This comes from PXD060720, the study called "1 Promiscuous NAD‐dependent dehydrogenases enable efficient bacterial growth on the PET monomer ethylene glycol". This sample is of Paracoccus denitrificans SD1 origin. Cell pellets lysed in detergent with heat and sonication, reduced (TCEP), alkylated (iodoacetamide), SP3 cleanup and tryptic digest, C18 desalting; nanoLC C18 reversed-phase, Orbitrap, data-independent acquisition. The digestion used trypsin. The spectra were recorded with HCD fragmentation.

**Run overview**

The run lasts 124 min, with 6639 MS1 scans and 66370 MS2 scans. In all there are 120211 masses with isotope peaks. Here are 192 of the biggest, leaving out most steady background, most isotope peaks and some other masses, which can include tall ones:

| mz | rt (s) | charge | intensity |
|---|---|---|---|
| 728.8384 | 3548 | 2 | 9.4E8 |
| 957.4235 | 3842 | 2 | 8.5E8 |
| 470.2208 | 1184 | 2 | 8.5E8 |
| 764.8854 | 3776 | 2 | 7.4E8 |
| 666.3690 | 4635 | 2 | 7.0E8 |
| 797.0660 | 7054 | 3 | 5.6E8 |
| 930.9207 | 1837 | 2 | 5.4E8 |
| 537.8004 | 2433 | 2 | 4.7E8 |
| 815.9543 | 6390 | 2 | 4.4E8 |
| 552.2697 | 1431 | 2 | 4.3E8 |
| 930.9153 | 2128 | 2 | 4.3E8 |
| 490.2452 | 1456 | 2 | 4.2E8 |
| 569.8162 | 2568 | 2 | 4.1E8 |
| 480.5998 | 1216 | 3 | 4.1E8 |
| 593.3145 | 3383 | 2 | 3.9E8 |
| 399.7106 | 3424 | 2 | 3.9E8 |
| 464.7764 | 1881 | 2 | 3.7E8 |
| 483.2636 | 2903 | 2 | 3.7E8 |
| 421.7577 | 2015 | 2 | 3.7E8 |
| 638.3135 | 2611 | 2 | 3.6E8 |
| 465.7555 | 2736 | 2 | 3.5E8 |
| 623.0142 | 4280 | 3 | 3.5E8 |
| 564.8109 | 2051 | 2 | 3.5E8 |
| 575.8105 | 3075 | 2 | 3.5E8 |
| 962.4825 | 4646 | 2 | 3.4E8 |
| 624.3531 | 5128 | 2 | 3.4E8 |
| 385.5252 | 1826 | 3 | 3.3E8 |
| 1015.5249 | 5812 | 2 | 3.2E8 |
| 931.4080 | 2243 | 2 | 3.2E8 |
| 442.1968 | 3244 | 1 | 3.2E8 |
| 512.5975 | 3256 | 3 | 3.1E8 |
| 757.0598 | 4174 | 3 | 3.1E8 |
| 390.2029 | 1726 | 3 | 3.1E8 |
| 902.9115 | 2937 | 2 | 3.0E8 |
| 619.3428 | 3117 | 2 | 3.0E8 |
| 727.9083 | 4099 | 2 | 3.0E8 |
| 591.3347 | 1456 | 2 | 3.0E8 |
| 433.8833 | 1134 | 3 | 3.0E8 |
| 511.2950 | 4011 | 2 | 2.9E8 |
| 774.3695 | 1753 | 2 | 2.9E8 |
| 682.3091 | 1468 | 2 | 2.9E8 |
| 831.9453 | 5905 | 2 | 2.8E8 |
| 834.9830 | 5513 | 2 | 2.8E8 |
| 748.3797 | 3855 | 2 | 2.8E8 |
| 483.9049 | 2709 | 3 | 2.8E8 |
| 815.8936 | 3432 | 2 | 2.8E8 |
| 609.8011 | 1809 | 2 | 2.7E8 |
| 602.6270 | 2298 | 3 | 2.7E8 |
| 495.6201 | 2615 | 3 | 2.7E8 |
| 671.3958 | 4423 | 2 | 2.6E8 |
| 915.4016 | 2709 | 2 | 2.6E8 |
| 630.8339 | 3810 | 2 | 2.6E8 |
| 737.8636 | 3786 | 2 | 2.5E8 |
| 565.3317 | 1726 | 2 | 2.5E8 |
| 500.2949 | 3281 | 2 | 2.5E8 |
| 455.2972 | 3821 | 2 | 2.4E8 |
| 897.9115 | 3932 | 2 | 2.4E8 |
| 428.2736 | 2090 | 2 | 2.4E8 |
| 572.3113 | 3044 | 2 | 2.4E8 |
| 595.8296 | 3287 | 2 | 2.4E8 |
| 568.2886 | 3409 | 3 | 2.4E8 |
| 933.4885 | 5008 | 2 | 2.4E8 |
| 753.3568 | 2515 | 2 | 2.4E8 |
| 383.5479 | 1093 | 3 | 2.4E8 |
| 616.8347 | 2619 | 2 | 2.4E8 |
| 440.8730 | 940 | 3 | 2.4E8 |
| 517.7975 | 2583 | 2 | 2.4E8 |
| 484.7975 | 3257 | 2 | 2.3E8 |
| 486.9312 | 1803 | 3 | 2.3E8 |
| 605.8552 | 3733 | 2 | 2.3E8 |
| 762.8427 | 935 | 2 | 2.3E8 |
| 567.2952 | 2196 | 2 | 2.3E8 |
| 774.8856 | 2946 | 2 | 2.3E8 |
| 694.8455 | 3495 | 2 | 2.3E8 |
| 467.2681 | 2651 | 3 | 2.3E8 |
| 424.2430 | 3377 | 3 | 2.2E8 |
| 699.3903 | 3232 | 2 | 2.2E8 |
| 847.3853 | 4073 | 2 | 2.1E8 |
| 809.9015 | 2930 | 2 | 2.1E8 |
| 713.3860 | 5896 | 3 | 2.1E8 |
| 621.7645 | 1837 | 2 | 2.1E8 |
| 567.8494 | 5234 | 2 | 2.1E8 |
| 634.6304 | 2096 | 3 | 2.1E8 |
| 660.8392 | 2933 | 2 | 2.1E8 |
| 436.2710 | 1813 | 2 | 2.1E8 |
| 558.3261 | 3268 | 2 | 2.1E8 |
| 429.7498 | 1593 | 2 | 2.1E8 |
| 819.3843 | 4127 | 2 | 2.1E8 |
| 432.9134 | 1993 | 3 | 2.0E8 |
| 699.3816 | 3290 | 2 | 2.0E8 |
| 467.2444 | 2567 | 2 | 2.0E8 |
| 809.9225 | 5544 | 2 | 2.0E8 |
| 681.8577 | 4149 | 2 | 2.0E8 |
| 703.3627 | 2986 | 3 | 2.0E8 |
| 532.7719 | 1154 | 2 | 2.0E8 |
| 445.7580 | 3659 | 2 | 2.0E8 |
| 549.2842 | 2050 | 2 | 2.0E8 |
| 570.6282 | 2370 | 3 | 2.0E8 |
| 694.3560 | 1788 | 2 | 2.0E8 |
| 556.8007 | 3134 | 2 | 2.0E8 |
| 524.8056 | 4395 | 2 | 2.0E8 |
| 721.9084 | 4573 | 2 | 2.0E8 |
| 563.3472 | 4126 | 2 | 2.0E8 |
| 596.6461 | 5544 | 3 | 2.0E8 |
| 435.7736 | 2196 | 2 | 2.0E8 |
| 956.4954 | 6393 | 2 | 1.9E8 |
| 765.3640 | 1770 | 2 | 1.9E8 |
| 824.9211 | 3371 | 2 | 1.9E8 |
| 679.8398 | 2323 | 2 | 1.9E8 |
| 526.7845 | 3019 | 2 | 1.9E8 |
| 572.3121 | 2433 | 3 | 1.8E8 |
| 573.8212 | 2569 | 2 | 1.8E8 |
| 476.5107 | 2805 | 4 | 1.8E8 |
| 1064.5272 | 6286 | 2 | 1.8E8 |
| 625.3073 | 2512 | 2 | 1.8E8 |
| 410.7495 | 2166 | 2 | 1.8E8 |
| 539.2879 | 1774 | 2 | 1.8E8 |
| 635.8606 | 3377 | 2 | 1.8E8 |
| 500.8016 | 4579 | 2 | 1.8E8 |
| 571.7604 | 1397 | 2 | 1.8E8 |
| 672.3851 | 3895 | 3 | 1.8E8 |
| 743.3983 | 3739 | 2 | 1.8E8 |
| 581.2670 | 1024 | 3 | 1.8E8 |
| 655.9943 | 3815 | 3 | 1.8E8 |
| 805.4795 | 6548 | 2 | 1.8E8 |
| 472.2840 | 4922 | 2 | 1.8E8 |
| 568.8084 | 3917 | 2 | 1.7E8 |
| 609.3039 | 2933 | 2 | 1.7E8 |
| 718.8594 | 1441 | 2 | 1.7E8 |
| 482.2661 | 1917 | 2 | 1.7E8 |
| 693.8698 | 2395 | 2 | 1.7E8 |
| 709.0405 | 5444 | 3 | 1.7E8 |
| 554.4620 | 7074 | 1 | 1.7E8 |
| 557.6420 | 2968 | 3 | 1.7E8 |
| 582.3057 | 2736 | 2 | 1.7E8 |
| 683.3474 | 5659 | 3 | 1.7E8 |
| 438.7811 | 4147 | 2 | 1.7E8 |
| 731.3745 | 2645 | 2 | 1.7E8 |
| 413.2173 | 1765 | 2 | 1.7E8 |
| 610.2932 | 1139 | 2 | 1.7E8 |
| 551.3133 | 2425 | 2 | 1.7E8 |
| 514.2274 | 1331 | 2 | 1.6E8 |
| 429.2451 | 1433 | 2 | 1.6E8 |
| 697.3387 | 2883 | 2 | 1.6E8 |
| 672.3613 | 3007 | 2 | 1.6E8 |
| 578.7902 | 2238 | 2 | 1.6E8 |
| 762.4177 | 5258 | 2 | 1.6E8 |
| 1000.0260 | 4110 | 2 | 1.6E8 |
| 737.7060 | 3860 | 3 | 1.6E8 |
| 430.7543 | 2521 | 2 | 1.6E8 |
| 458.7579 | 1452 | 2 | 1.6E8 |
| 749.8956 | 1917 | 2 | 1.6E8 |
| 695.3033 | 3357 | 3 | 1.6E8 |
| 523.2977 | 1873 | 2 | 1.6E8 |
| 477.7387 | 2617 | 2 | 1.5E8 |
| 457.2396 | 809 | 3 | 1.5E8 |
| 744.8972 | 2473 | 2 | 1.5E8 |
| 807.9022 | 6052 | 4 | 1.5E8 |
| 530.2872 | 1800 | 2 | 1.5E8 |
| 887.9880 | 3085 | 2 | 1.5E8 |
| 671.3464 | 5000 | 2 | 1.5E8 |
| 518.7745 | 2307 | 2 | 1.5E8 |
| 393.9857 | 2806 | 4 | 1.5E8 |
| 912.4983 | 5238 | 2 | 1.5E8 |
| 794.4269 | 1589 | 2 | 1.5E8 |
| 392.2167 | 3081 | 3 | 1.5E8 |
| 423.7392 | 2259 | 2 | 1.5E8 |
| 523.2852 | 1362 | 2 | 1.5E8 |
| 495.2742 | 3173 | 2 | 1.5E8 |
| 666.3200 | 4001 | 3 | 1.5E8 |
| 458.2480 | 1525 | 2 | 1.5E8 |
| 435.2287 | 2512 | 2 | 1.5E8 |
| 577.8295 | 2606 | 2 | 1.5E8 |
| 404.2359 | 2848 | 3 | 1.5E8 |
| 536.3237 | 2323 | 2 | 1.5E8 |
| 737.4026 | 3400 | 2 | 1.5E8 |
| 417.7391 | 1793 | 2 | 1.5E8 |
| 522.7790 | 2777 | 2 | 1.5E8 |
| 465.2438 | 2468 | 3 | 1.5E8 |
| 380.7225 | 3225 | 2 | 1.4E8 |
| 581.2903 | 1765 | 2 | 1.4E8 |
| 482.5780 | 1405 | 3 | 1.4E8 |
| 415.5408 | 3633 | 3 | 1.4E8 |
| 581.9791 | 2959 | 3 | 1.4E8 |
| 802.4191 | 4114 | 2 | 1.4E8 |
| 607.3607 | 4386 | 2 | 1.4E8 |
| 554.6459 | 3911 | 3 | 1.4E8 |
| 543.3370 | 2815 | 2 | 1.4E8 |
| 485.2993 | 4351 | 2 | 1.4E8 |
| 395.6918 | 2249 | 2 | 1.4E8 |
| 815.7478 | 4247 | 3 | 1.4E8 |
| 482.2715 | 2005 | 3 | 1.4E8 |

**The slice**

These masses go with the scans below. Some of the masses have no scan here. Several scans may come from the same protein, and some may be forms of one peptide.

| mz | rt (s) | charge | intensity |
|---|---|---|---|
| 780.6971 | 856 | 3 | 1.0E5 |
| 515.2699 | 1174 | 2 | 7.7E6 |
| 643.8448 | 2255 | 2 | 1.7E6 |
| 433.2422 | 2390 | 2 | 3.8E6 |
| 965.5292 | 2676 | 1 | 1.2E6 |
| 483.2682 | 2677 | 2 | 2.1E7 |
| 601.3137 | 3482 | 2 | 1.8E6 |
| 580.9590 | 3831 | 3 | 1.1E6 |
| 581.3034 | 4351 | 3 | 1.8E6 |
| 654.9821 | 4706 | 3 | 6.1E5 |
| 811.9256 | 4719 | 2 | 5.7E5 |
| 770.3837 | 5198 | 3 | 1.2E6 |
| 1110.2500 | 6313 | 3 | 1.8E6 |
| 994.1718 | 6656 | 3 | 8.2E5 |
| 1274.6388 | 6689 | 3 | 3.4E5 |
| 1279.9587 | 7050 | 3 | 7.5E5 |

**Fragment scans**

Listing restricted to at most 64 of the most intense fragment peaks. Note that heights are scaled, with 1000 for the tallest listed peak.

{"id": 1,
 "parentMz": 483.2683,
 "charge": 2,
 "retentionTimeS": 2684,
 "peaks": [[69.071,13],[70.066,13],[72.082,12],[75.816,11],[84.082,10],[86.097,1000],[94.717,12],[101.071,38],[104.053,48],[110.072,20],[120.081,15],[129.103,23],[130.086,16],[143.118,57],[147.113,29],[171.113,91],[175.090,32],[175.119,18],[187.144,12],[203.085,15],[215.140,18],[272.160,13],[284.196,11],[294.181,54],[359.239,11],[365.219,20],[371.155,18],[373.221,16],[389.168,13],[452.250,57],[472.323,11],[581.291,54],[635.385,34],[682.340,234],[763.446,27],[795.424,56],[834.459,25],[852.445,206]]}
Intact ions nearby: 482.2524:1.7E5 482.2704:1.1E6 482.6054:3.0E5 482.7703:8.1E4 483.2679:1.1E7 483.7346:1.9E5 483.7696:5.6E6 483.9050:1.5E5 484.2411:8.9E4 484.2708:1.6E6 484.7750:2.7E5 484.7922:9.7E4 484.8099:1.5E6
Peptide call: LGITESAFK (prob. 0.99)
Labelled peaks: 86.097 [Imm-L/I]; 682.340 [y6]; 852.445 [y8]; 171.113 [b2]; 143.118 [a2]; 452.250 [y4]; 795.424 [y7]; 581.291 [y5]; 294.181 [y2]; 147.113 [y1]; 129.103 [y1-H2O]; 365.219 [y3]; 215.140 [internal-IT]; 130.086 [y1-NH3]; 120.081 [Imm-F]; 272.160 [internal-GIT]; 389.168 [internal-TESA]; 187.144 [internal-IT-CO]; 284.196 [b3]; 84.082 [Imm-K-NH3]

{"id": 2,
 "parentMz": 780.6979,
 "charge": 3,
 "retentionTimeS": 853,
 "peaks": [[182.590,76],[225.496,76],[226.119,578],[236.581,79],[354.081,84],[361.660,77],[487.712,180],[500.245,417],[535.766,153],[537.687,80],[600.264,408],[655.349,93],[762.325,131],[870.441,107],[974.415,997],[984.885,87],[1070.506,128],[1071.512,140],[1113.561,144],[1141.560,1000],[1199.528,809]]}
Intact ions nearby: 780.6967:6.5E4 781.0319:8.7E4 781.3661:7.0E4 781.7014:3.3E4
Peptide call: RLQEQSQEAAPQPDQSDEQR (prob. 0.90)
Labelled peaks: 1141.560 [b10]; 974.415 [y8]; 1199.528 [y10]; 226.119 [internal-PQ]; 500.245 [b8++]; 600.264 [y10++]; 487.712 [y8++]; 535.766 [b9++]; 1113.561 [a10]; 1071.512 [b9 iso1]; 762.325 [y6]; 1070.506 [b9]; 870.441 [b7]; 655.349 [b5]

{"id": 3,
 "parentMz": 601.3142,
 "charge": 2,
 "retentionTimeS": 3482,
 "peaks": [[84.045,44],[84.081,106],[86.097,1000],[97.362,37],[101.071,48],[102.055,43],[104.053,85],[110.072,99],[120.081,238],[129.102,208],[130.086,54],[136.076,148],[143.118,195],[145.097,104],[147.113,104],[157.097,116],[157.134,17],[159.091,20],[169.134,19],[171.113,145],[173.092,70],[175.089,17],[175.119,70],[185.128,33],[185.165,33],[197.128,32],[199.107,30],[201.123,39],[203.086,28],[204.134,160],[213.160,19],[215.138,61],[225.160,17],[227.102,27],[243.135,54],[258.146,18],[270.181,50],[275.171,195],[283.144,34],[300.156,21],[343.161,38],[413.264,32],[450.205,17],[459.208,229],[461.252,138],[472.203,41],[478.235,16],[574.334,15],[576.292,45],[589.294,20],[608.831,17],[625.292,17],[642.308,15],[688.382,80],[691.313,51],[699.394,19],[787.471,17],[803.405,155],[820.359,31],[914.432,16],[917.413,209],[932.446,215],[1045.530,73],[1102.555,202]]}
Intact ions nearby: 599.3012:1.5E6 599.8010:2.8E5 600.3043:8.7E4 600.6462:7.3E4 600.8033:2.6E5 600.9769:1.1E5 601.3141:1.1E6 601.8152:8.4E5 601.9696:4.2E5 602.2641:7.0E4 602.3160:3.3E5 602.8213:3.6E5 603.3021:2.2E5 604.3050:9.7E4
Peptide call: VGLEDNLWAGK (prob. 0.99)
Labelled peaks: 86.097 [Imm-L/I]; 932.446 [y8]; 129.102 [a2]; 1102.555 [y10]; 275.171 [y3]; 143.118 [internal-GL-CO]; 204.134 [y2]; 803.405 [y7]; 171.113 [internal-GL]; 461.252 [y4]; 157.097 [b2]; 84.081 [Imm-K-NH3]; 147.113 [y1]; 688.382 [y6]; 1045.530 [y9]; 215.138 [internal-LE-CO]; 130.086 [y1-NH3]; 243.135 [internal-LE]; 270.181 [b3]; 84.045 [Imm-E-H2O]; 102.055 [Imm-E]; 472.203 [internal-LEDN]; 343.161 [internal-DNL]; 300.156 [internal-GLE]; 159.091 [Imm-W]; 258.146 [y3-NH3]; 914.432 [y8-H2O]; 574.334 [y5]

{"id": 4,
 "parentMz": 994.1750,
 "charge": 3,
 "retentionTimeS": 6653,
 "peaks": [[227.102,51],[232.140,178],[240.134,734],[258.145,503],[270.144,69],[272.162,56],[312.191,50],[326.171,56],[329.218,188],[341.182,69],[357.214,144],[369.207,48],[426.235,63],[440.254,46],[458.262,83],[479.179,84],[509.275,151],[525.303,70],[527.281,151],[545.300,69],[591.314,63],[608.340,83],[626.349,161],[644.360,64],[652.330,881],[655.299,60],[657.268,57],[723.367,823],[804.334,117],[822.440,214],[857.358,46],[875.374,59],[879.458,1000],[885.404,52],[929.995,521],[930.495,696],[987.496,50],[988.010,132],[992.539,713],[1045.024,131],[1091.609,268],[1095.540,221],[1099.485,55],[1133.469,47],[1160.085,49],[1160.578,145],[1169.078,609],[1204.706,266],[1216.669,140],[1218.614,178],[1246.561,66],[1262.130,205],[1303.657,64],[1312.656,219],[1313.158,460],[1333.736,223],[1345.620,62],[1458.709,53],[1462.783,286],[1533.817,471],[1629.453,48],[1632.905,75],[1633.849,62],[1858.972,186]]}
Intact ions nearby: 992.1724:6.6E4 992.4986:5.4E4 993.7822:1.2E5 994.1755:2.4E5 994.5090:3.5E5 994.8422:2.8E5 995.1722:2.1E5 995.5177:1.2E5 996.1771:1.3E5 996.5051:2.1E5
Peptide call: GSLVTSVFTDDPEVAEELVLGVAPWHGR (prob. 0.99)
Labelled peaks: 879.458 [y8]; 652.330 [y5]; 723.367 [y6]; 240.134 [b3-H2O]; 992.539 [y9]; 930.495 [y17++ iso1]; 1169.078 [y21++]; 929.995 [y17++]; 258.145 [b3]; 1533.817 [y14]; 1313.158 [y24++ iso1]; 1462.783 [y13]; 1091.609 [y10]; 1204.706 [y11]; 1333.736 [y12]; 1095.540 [y20++]; 1312.656 [y24++]; 822.440 [y7]; 1262.130 [y23++]; 329.218 [a4]; 1858.972 [y17]; 232.140 [y2]; 1218.614 [y22++]; 626.349 [b7-H2O]; 527.281 [b6-H2O]; 1160.578 [y21-NH3++]; 357.214 [b4]; 1045.024 [y19++]; 479.179 [internal-FTDD]; 458.262 [b5]; 1632.905 [y15]; 545.300 [b6]; 1303.657 [y24-H2O++]; 644.360 [b7]; 326.171 [internal-PEV]; 227.102 [internal-PE]; 987.496 [y18++]; 1160.085 [y21-H2O++]; 440.254 [b5-H2O]

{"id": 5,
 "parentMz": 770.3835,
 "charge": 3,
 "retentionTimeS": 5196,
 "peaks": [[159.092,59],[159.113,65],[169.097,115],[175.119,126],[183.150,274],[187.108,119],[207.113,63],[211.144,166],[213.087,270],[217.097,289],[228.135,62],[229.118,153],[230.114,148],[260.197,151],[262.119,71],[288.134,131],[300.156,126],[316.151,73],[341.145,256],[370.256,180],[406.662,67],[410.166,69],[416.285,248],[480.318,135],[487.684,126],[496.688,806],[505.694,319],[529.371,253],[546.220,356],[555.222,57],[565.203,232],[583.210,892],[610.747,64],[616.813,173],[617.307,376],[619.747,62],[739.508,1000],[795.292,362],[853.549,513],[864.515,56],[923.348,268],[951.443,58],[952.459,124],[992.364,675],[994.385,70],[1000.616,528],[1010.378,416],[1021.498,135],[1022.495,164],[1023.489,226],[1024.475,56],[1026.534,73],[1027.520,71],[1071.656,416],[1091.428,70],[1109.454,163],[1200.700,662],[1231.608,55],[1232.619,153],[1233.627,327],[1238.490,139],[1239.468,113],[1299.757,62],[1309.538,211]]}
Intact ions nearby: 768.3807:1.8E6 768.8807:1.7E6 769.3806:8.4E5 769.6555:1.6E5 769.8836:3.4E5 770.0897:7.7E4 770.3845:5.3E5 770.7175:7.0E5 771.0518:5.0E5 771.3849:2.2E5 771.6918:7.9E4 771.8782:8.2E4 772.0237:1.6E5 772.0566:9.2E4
Peptide call: HEGDGSPDQSVEAFNPILGVIK (prob. 0.99)
Labelled peaks: 739.508 [y7]; 583.210 [b6]; 496.688 [b10-H2O++]; 992.364 [b10-H2O]; 1200.700 [y11]; 1000.616 [y9]; 853.549 [y8]; 1071.656 [y10]; 1010.378 [b10]; 795.292 [b8]; 546.220 [b11-H2O++]; 505.694 [b10++]; 183.150 [internal-PI-CO]; 213.087 [internal-PD]; 923.348 [b9]; 341.145 [internal-PDQ]; 529.371 [y5]; 416.285 [y4]; 565.203 [b6-H2O]; 1309.538 [b13]; 370.256 [y7++]; 211.144 [internal-PI]; 1109.454 [b11]; 229.118 [internal-VE]; 260.197 [y2]; 1238.490 [b12]; 480.318 [internal-PILGV]; 300.156 [internal-VEA]; 187.108 [internal-SV]; 169.097 [internal-SV-H2O]; 316.151 [internal-SVE]; 262.119 [internal-FN]; 1091.428 [b11-H2O]; 159.113 [internal-SV-CO]; 610.747 [b12-H2O++]; 619.747 [b12++]; 1299.757 [y12]; 555.222 [b11++]

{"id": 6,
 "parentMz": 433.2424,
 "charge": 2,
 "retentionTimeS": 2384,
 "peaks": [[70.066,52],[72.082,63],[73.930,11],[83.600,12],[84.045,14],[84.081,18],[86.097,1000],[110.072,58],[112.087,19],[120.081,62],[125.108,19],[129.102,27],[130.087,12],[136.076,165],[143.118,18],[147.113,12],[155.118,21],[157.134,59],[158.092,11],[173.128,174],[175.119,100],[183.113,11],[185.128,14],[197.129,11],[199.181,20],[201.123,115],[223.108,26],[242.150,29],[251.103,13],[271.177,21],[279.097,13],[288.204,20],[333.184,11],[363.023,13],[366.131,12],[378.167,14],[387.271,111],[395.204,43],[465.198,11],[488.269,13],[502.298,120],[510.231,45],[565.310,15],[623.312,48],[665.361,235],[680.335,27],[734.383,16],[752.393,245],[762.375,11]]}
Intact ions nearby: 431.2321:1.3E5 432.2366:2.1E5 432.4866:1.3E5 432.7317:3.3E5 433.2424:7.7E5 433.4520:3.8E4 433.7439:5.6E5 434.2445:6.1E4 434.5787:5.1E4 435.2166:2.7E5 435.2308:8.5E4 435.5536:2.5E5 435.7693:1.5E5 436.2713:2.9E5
Peptide call: LSYDVIR (prob. 0.99)
Labelled peaks: 86.097 [Imm-L/I]; 752.393 [y6]; 665.361 [y5]; 173.128 [a2]; 136.076 [Imm-Y]; 502.298 [y4]; 201.123 [b2]; 387.271 [y3]; 175.119 [y1]; 72.082 [Imm-V]; 223.108 [internal-SY-CO]; 271.177 [y2-NH3]; 288.204 [y2]; 112.087 [Imm-R-NH3]; 734.383 [y6-H2O]; 378.167 [internal-YDV]; 251.103 [internal-SY]; 279.097 [internal-YD]; 366.131 [internal-SYD]; 465.198 [internal-SYDV]; 333.184 [y5++]; 158.092 [y1-NH3]; 183.113 [b2-H2O]

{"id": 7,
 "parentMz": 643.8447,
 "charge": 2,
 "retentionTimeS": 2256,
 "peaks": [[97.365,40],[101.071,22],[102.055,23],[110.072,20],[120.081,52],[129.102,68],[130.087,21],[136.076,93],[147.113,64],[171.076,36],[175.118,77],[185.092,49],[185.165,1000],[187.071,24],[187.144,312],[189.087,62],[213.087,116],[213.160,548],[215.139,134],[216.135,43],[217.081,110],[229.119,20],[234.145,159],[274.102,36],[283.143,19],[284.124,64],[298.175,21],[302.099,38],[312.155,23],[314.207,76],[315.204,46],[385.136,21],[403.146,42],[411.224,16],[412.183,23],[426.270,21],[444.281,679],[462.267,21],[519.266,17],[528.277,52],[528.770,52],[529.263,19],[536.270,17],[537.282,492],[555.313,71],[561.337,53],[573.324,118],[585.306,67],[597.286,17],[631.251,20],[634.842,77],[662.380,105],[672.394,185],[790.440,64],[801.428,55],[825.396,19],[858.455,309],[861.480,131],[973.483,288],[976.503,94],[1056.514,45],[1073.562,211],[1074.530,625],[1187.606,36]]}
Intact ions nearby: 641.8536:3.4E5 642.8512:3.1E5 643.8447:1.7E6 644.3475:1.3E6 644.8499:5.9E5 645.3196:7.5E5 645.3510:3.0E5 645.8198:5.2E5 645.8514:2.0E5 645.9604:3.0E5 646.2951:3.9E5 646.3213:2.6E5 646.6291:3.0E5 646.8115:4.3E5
Peptide call: VLTDGEVEPLSK (prob. 0.99)
Labelled peaks: 185.165 [a2]; 444.281 [y4]; 1074.530 [y10]; 213.160 [b2]; 858.455 [y8]; 973.483 [y9]; 672.394 [y6]; 234.145 [y2]; 573.324 [y5]; 217.081 [internal-TD]; 634.842 [precursor-H2O++]; 314.207 [b3]; 555.313 [y5-H2O]; 129.102 [y1-H2O]; 585.306 [y11-H2O++]; 147.113 [y1]; 189.087 [internal-TD-CO]; 801.428 [y7]; 1056.514 [y10-H2O]; 216.135 [y2-H2O]; 403.146 [internal-TDGE]; 302.099 [internal-DGE]; 274.102 [internal-TDG]; 1187.606 [y11]; 187.071 [internal-GE]; 102.055 [Imm-E]; 298.175 [internal-PLS]; 130.087 [y1-NH3]; 426.270 [y4-H2O]; 229.119 [internal-EV]; 825.396 [b8-H2O]; 597.286 [b6-H2O]; 411.224 [b4-H2O]
Looks chimeric with: TLPDAQTVTSVR, 2+, precursor 644.35. Ions: 175.118 [y1]; 215.139 [b2]; 462.267 [y4]; 561.337 [y5]; 662.380 [y6]; 790.440 [y7]; 861.480 [y8]; 976.503 [y9]; 1073.562 [y10]

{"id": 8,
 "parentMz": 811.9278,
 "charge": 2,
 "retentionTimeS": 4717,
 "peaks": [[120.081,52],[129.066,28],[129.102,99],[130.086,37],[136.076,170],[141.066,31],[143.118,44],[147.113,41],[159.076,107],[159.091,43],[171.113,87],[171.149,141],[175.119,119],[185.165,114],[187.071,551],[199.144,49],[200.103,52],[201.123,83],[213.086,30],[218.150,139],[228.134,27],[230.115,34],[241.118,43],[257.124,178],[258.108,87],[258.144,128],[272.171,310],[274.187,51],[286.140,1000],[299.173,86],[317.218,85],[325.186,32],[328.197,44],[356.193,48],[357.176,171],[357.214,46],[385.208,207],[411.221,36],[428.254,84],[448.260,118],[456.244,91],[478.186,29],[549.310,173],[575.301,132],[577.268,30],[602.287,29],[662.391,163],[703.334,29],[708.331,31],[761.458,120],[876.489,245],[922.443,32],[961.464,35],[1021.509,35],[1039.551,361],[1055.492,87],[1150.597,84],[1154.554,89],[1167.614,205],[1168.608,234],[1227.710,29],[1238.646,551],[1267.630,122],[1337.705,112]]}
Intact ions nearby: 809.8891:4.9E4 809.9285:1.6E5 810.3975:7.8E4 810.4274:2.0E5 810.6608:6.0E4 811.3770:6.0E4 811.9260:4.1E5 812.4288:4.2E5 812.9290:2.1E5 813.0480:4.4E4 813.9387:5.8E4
Peptide call: GEVVAQYDVLTMVAK (prob. 0.99)
Labelled peaks: 286.140 [b3]; 1238.646 [y11]; 187.071 [b2]; 1039.551 [y9]; 876.489 [y8]; 1168.608 [y10 iso1]; 385.208 [b4]; 1167.614 [y10]; 549.310 [y5]; 136.076 [Imm-Y]; 662.391 [y6]; 171.149 [internal-VV-CO]; 218.150 [y2]; 575.301 [y10-H2O++]; 258.144 [a3]; 761.458 [y7]; 448.260 [y4]; 1337.705 [y12]; 159.076 [a2]; 129.102 [y1-H2O]; 456.244 [b5]; 171.113 [internal-VA]; 299.173 [internal-VAQ]; 317.218 [y3]; 428.254 [a5]; 201.123 [y2-NH3]; 200.103 [internal-AQ]; 199.144 [internal-VV]; 357.214 [a4]; 143.118 [internal-VA-CO]; 147.113 [y1]; 130.086 [y1-NH3]; 961.464 [b9]

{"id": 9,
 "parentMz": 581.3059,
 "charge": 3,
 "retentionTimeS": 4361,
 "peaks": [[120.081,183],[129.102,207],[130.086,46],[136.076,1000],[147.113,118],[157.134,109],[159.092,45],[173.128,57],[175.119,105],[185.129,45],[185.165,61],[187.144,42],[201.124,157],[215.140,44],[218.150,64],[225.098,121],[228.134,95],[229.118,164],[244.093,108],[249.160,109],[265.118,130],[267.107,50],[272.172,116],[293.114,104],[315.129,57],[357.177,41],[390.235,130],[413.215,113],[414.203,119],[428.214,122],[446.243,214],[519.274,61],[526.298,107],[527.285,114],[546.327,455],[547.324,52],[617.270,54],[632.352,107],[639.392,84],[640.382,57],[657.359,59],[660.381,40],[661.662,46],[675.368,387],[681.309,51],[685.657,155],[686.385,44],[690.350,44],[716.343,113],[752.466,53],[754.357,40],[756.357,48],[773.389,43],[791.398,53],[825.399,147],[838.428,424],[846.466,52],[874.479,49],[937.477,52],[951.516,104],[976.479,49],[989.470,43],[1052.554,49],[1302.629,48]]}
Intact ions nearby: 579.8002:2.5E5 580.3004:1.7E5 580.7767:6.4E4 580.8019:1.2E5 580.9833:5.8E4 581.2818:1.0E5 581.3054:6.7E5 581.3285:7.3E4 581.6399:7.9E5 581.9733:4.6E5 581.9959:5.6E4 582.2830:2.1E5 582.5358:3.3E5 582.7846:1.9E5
Peptide call: none found

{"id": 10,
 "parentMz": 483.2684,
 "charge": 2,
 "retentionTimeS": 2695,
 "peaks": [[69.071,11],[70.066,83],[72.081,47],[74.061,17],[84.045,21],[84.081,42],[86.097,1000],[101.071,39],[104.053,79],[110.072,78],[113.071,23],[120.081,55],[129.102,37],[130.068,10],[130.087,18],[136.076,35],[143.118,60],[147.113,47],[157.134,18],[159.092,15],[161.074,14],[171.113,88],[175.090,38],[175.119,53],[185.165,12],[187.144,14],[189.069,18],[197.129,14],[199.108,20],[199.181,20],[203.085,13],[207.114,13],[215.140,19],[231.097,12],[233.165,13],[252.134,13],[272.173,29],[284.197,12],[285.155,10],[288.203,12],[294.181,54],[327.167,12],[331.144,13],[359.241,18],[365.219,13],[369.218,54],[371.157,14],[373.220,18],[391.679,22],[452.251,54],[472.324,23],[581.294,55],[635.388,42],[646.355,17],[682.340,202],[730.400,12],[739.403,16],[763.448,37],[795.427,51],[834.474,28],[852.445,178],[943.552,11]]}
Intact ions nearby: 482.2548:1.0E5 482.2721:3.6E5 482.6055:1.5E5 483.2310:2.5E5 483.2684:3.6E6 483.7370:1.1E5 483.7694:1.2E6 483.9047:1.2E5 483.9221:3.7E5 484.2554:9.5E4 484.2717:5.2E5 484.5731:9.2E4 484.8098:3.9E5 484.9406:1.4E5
The same precursor as scan 1 and at about the same time. The peaks in common include scan 1's y1, y2, y3, y4, y5, y6, y7 and y8.
Peptide call: LGITESAFK (prob. 0.99)
Labelled peaks: 86.097 [Imm-L/I]; 682.340 [y6]; 852.445 [y8]; 171.113 [b2]; 143.118 [a2]; 120.081 [Imm-F]; 581.294 [y5]; 452.251 [y4]; 294.181 [y2]; 795.427 [y7]; 147.113 [y1]; 84.081 [Imm-K-NH3]; 129.102 [y1-H2O]; 84.045 [Imm-E-H2O]; 215.140 [internal-IT]; 130.087 [y1-NH3]; 74.061 [Imm-T]; 187.144 [internal-IT-CO]; 197.129 [internal-IT-H2O]; 365.219 [y3]; 231.097 [internal-TE]; 284.197 [b3]

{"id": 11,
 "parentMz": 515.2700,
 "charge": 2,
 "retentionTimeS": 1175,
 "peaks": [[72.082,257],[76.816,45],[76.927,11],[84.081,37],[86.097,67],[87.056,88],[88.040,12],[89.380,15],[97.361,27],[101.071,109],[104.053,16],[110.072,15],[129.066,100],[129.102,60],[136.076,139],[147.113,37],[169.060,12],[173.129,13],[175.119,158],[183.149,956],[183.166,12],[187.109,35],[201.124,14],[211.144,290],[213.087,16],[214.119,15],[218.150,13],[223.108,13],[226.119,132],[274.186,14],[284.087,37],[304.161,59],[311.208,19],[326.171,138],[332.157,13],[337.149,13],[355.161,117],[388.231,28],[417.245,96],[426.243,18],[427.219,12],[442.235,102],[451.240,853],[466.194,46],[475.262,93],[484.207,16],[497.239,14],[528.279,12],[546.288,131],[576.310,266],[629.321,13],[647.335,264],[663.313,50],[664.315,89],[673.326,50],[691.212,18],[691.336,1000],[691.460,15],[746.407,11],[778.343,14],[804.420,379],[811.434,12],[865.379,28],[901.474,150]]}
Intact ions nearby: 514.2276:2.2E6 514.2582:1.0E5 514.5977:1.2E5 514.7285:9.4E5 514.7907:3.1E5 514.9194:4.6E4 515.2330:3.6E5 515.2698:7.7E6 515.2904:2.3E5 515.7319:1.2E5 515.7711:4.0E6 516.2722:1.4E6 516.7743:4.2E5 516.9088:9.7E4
Peptide call: GAPIDTSNVR (prob. 0.99)
Labelled peaks: 691.336 [y6]; 183.149 [internal-PI-CO]; 451.240 [y8++]; 804.420 [y7]; 211.144 [internal-PI]; 576.310 [y5]; 72.082 [Imm-V]; 175.119 [y1]; 901.474 [y8]; 326.171 [internal-PID]; 226.119 [b3]; 101.071 [a2]; 442.235 [y8-H2O++]; 129.066 [b2]; 475.262 [y4]; 87.056 [Imm-N]; 86.097 [Imm-L/I]; 673.326 [y6-H2O]; 388.231 [y3]; 214.119 [internal-NV]; 274.186 [y2]; 88.040 [Imm-D]; 427.219 [internal-PIDT]

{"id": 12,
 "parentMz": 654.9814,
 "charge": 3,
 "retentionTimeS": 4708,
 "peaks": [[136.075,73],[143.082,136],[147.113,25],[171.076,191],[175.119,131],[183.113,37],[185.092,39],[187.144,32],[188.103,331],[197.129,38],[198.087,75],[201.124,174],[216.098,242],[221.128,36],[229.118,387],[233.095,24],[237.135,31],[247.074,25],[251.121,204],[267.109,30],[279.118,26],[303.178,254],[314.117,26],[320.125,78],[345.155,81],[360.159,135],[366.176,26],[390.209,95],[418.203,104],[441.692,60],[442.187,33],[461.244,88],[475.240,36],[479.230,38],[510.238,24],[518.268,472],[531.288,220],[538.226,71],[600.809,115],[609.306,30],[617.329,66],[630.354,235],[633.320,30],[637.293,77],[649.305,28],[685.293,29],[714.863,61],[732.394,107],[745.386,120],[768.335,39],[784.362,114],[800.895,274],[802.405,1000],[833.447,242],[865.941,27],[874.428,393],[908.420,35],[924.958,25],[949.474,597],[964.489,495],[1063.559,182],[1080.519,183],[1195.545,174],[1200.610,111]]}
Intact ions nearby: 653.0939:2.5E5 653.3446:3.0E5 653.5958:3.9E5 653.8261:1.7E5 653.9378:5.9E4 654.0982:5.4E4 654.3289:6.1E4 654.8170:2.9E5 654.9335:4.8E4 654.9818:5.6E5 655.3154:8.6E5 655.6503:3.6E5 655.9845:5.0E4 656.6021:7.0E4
Peptide call: NTFGDVEHVMTTLGAGGTR (prob. 0.99)
Labelled peaks: 964.489 [y10]; 518.268 [y6]; 874.428 [y17++]; 229.118 [internal-VE]; 188.103 [a2]; 800.895 [y16++]; 216.098 [b2]; 833.447 [y9]; 251.121 [y6-NH3++]; 1063.559 [y11]; 201.124 [internal-VE-CO]; 175.119 [y1]; 600.809 [y12++]; 1200.610 [y12]; 732.394 [y8]; 390.209 [y4]; 461.244 [y5]; 345.155 [b3-H2O]; 320.125 [internal-FGD]; 198.087 [b2-H2O]; 714.863 [y14++]; 441.692 [b8-H2O++]; 442.187 [b8-NH3++]; 237.135 [internal-HV]; 267.109 [internal-EH]; 649.305 [precursor-NH3+++]; 366.176 [internal-VEH]; 924.958 [y18++]; 233.095 [internal-MT]

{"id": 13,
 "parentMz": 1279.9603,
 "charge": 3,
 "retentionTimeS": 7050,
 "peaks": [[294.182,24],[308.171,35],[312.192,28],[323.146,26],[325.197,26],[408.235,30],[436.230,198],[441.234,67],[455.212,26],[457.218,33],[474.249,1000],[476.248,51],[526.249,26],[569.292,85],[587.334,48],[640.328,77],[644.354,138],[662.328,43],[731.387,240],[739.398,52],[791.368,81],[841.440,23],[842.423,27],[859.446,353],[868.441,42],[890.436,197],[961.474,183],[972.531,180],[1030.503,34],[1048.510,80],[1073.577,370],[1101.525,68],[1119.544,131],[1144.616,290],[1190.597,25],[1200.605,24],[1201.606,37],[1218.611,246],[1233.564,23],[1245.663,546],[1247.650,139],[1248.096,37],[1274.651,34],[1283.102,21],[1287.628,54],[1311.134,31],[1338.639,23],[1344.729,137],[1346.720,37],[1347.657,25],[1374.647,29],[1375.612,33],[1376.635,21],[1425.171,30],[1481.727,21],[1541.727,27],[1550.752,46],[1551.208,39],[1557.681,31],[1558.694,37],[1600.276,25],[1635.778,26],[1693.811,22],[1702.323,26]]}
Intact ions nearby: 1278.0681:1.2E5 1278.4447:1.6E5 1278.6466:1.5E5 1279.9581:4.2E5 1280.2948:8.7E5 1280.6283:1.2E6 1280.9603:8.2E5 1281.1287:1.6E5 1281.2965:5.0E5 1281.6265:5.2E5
Peptide call: unidentified

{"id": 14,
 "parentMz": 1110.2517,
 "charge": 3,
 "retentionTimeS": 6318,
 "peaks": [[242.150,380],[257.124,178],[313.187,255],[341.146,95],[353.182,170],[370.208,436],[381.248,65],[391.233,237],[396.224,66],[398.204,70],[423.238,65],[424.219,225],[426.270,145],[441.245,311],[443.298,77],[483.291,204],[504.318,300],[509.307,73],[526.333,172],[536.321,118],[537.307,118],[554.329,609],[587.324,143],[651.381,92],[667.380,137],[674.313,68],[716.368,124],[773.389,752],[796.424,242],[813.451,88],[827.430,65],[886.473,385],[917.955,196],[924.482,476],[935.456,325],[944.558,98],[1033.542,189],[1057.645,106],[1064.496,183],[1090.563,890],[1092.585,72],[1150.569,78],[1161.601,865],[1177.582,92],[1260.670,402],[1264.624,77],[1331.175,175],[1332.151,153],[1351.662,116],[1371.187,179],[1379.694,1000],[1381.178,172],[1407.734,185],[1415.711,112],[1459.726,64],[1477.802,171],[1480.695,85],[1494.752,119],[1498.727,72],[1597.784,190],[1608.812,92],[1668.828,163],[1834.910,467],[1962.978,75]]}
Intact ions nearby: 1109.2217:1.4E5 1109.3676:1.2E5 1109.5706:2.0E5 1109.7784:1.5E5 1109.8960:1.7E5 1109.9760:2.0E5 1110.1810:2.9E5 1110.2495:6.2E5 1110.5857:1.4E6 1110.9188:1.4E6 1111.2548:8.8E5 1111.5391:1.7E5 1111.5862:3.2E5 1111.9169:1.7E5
Peptide call: no peptide assigned

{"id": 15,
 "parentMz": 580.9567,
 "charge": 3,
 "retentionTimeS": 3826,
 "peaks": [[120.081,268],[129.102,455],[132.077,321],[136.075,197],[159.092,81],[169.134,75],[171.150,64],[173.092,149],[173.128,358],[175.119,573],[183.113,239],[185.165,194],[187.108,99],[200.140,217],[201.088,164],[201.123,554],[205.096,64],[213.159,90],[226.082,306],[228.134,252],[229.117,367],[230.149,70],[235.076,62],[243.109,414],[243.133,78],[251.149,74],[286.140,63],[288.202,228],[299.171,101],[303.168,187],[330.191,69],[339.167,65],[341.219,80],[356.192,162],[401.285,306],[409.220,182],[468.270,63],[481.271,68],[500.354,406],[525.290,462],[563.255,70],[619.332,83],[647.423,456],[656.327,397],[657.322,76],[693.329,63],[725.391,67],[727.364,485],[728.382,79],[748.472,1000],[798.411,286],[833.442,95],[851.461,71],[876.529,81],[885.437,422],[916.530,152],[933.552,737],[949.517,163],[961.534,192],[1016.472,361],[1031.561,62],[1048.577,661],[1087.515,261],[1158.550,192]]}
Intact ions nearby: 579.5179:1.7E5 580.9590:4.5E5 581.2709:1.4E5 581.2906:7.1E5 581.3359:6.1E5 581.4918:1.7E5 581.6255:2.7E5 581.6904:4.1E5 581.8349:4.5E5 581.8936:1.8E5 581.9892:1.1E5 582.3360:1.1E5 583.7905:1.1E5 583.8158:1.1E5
Peptide call: NQLNIAAMSAAMGGHVR (prob. 0.99)
Labelled peaks: 175.119 [y1]; 727.364 [y7]; 525.290 [y5]; 885.437 [y9]; 243.109 [b2]; 656.327 [y6]; 1016.472 [y10]; 226.082 [b2-NH3]; 798.411 [y8]; 1087.515 [y11]; 1158.550 [y12]; 356.192 [b3]; 299.171 [internal-NIA]; 341.219 [internal-LNI]; 725.391 [b7]; 339.167 [b3-NH3]; 468.270 [y4]
Looks chimeric with: LDGQTFVIIR, 2+, precursor 581.33. Ions: 229.117 [b2]; 286.140 [b3]; 288.202 [y2]; 401.285 [y3]; 500.354 [y4]; 647.423 [y5]; 748.472 [y6]; 876.529 [y7]; 933.552 [y8]; 1048.577 [y9]

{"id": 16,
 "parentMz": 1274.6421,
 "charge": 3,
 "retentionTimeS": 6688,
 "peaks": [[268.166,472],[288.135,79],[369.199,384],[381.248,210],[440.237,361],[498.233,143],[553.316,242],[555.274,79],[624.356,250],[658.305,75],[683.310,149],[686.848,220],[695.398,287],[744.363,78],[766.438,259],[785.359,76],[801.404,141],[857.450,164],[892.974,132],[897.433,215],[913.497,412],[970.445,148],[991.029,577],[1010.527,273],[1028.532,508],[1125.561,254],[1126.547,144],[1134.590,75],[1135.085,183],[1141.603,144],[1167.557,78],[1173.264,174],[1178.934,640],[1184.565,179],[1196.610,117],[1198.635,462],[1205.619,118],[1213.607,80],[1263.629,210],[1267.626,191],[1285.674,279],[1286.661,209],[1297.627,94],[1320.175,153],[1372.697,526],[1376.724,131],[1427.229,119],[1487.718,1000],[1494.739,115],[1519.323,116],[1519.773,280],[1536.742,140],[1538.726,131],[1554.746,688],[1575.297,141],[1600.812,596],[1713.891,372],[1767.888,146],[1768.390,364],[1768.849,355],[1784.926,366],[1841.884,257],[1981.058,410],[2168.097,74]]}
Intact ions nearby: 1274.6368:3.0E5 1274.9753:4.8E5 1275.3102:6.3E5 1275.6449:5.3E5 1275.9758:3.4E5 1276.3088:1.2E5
Peptide call: WTPGSQQGQTLLDAATGEPVALIDSSGIDFAAALAHGR (prob. 0.99)
Labelled peaks: 1487.718 [y15]; 1554.746 [b15]; 1178.934 [y36+++]; 1600.812 [y16]; 991.029 [y20++]; 1372.697 [y14]; 1028.532 [y10]; 268.166 [internal-PVA]; 1198.635 [y12]; 913.497 [y9]; 1981.058 [y20]; 369.199 [y3]; 1713.891 [y17]; 1784.926 [y18]; 1768.390 [y36++ iso1]; 440.237 [y4]; 695.398 [y7]; 1285.674 [y13]; 1010.527 [y10-H2O]; 766.438 [y8]; 1841.884 [b18]; 1125.561 [y23-H2O++]; 624.356 [y6]; 553.316 [y5]; 686.848 [y14++]; 381.248 [internal-PVAL]; 1135.085 [y23++ iso1]; 1184.565 [b11]; 857.450 [y17++]; 970.445 [b9]; 1767.888 [y36++]; 1141.603 [y11]; 498.233 [internal-PGSQQ]; 1536.742 [b15-H2O]; 892.974 [y18++]; 1205.619 [y25++]; 1196.610 [y25-H2O++]; 288.135 [b2]; 1167.557 [b11-NH3]; 744.363 [y15++]; 785.359 [b7]; 1134.590 [y23++]

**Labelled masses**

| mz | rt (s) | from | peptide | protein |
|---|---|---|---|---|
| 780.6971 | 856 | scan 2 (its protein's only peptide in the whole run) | RLQEQSQEAAPQPDQSDEQR | OmpA/MotB domain protein (A1BA44) (rests on one peptide) |
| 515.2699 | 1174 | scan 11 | GAPIDTSNVR | TRAP dicarboxylate transporter, DctM subunit (A1B2C0) |
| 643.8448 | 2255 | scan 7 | VLTDGEVEPLSK | Phenylacetic acid degradation protein paaN (A1BBH1) |
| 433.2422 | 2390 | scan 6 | LSYDVIR | TRAP dicarboxylate transporter, DctM subunit (A1B2C0) |
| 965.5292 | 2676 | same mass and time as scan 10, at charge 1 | LGITESAFK | Transcriptional regulator, LuxR family (A1B054) |
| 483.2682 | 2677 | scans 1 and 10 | LGITESAFK | Transcriptional regulator, LuxR family (A1B054) |
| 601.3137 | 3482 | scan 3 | VGLEDNLWAGK | 3-keto-5-aminohexanoate cleavage protein (A1B802) |
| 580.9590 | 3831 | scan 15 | NQLNIAAMSAAMGGHVR | 3-keto-5-aminohexanoate cleavage protein (A1B802) |
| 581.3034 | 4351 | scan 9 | unassigned | - |
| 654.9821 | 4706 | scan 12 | NTFGDVEHVMTTLGAGGTR | 3-keto-5-aminohexanoate cleavage protein (A1B802) |
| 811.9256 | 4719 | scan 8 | GEVVAQYDVLTMVAK | Phenylacetic acid degradation protein paaN (A1BBH1) |
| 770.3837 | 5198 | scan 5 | HEGDGSPDQSVEAFNPILGVIK | 3-keto-5-aminohexanoate cleavage protein (A1B802) |
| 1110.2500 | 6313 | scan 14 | unassigned | - |
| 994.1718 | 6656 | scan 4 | GSLVTSVFTDDPEVAEELVLGVAPWHGR | Phenylacetic acid degradation protein paaN (A1BBH1) |
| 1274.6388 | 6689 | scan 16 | WTPGSQQGQTLLDAATGEPVALIDSSGIDFAAALAHGR | Phenylacetic acid degradation protein paaN (A1BBH1) |
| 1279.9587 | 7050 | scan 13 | unassigned | - |

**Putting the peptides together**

- Scans 3, 5, 12 and 15: 4 peptides of 3-keto-5-aminohexanoate cleavage protein (Pden_3578, A1B802). These scans cover residues 54-75, 149-167 and 238-265 of its 310 residues.
- Scans 4, 7, 8 and 16: 4 peptides of Phenylacetic acid degradation protein paaN (Pden_4804, A1BBH1). These scans cover residues 15-52, 126-137, 429-456 and 663-677 of its 686 residues.
- Scans 6 and 11: 2 peptides of TRAP dicarboxylate transporter, DctM subunit (Pden_1564, A1B2C0). These scans cover residues 343-349 and 521-530 of its 630 residues.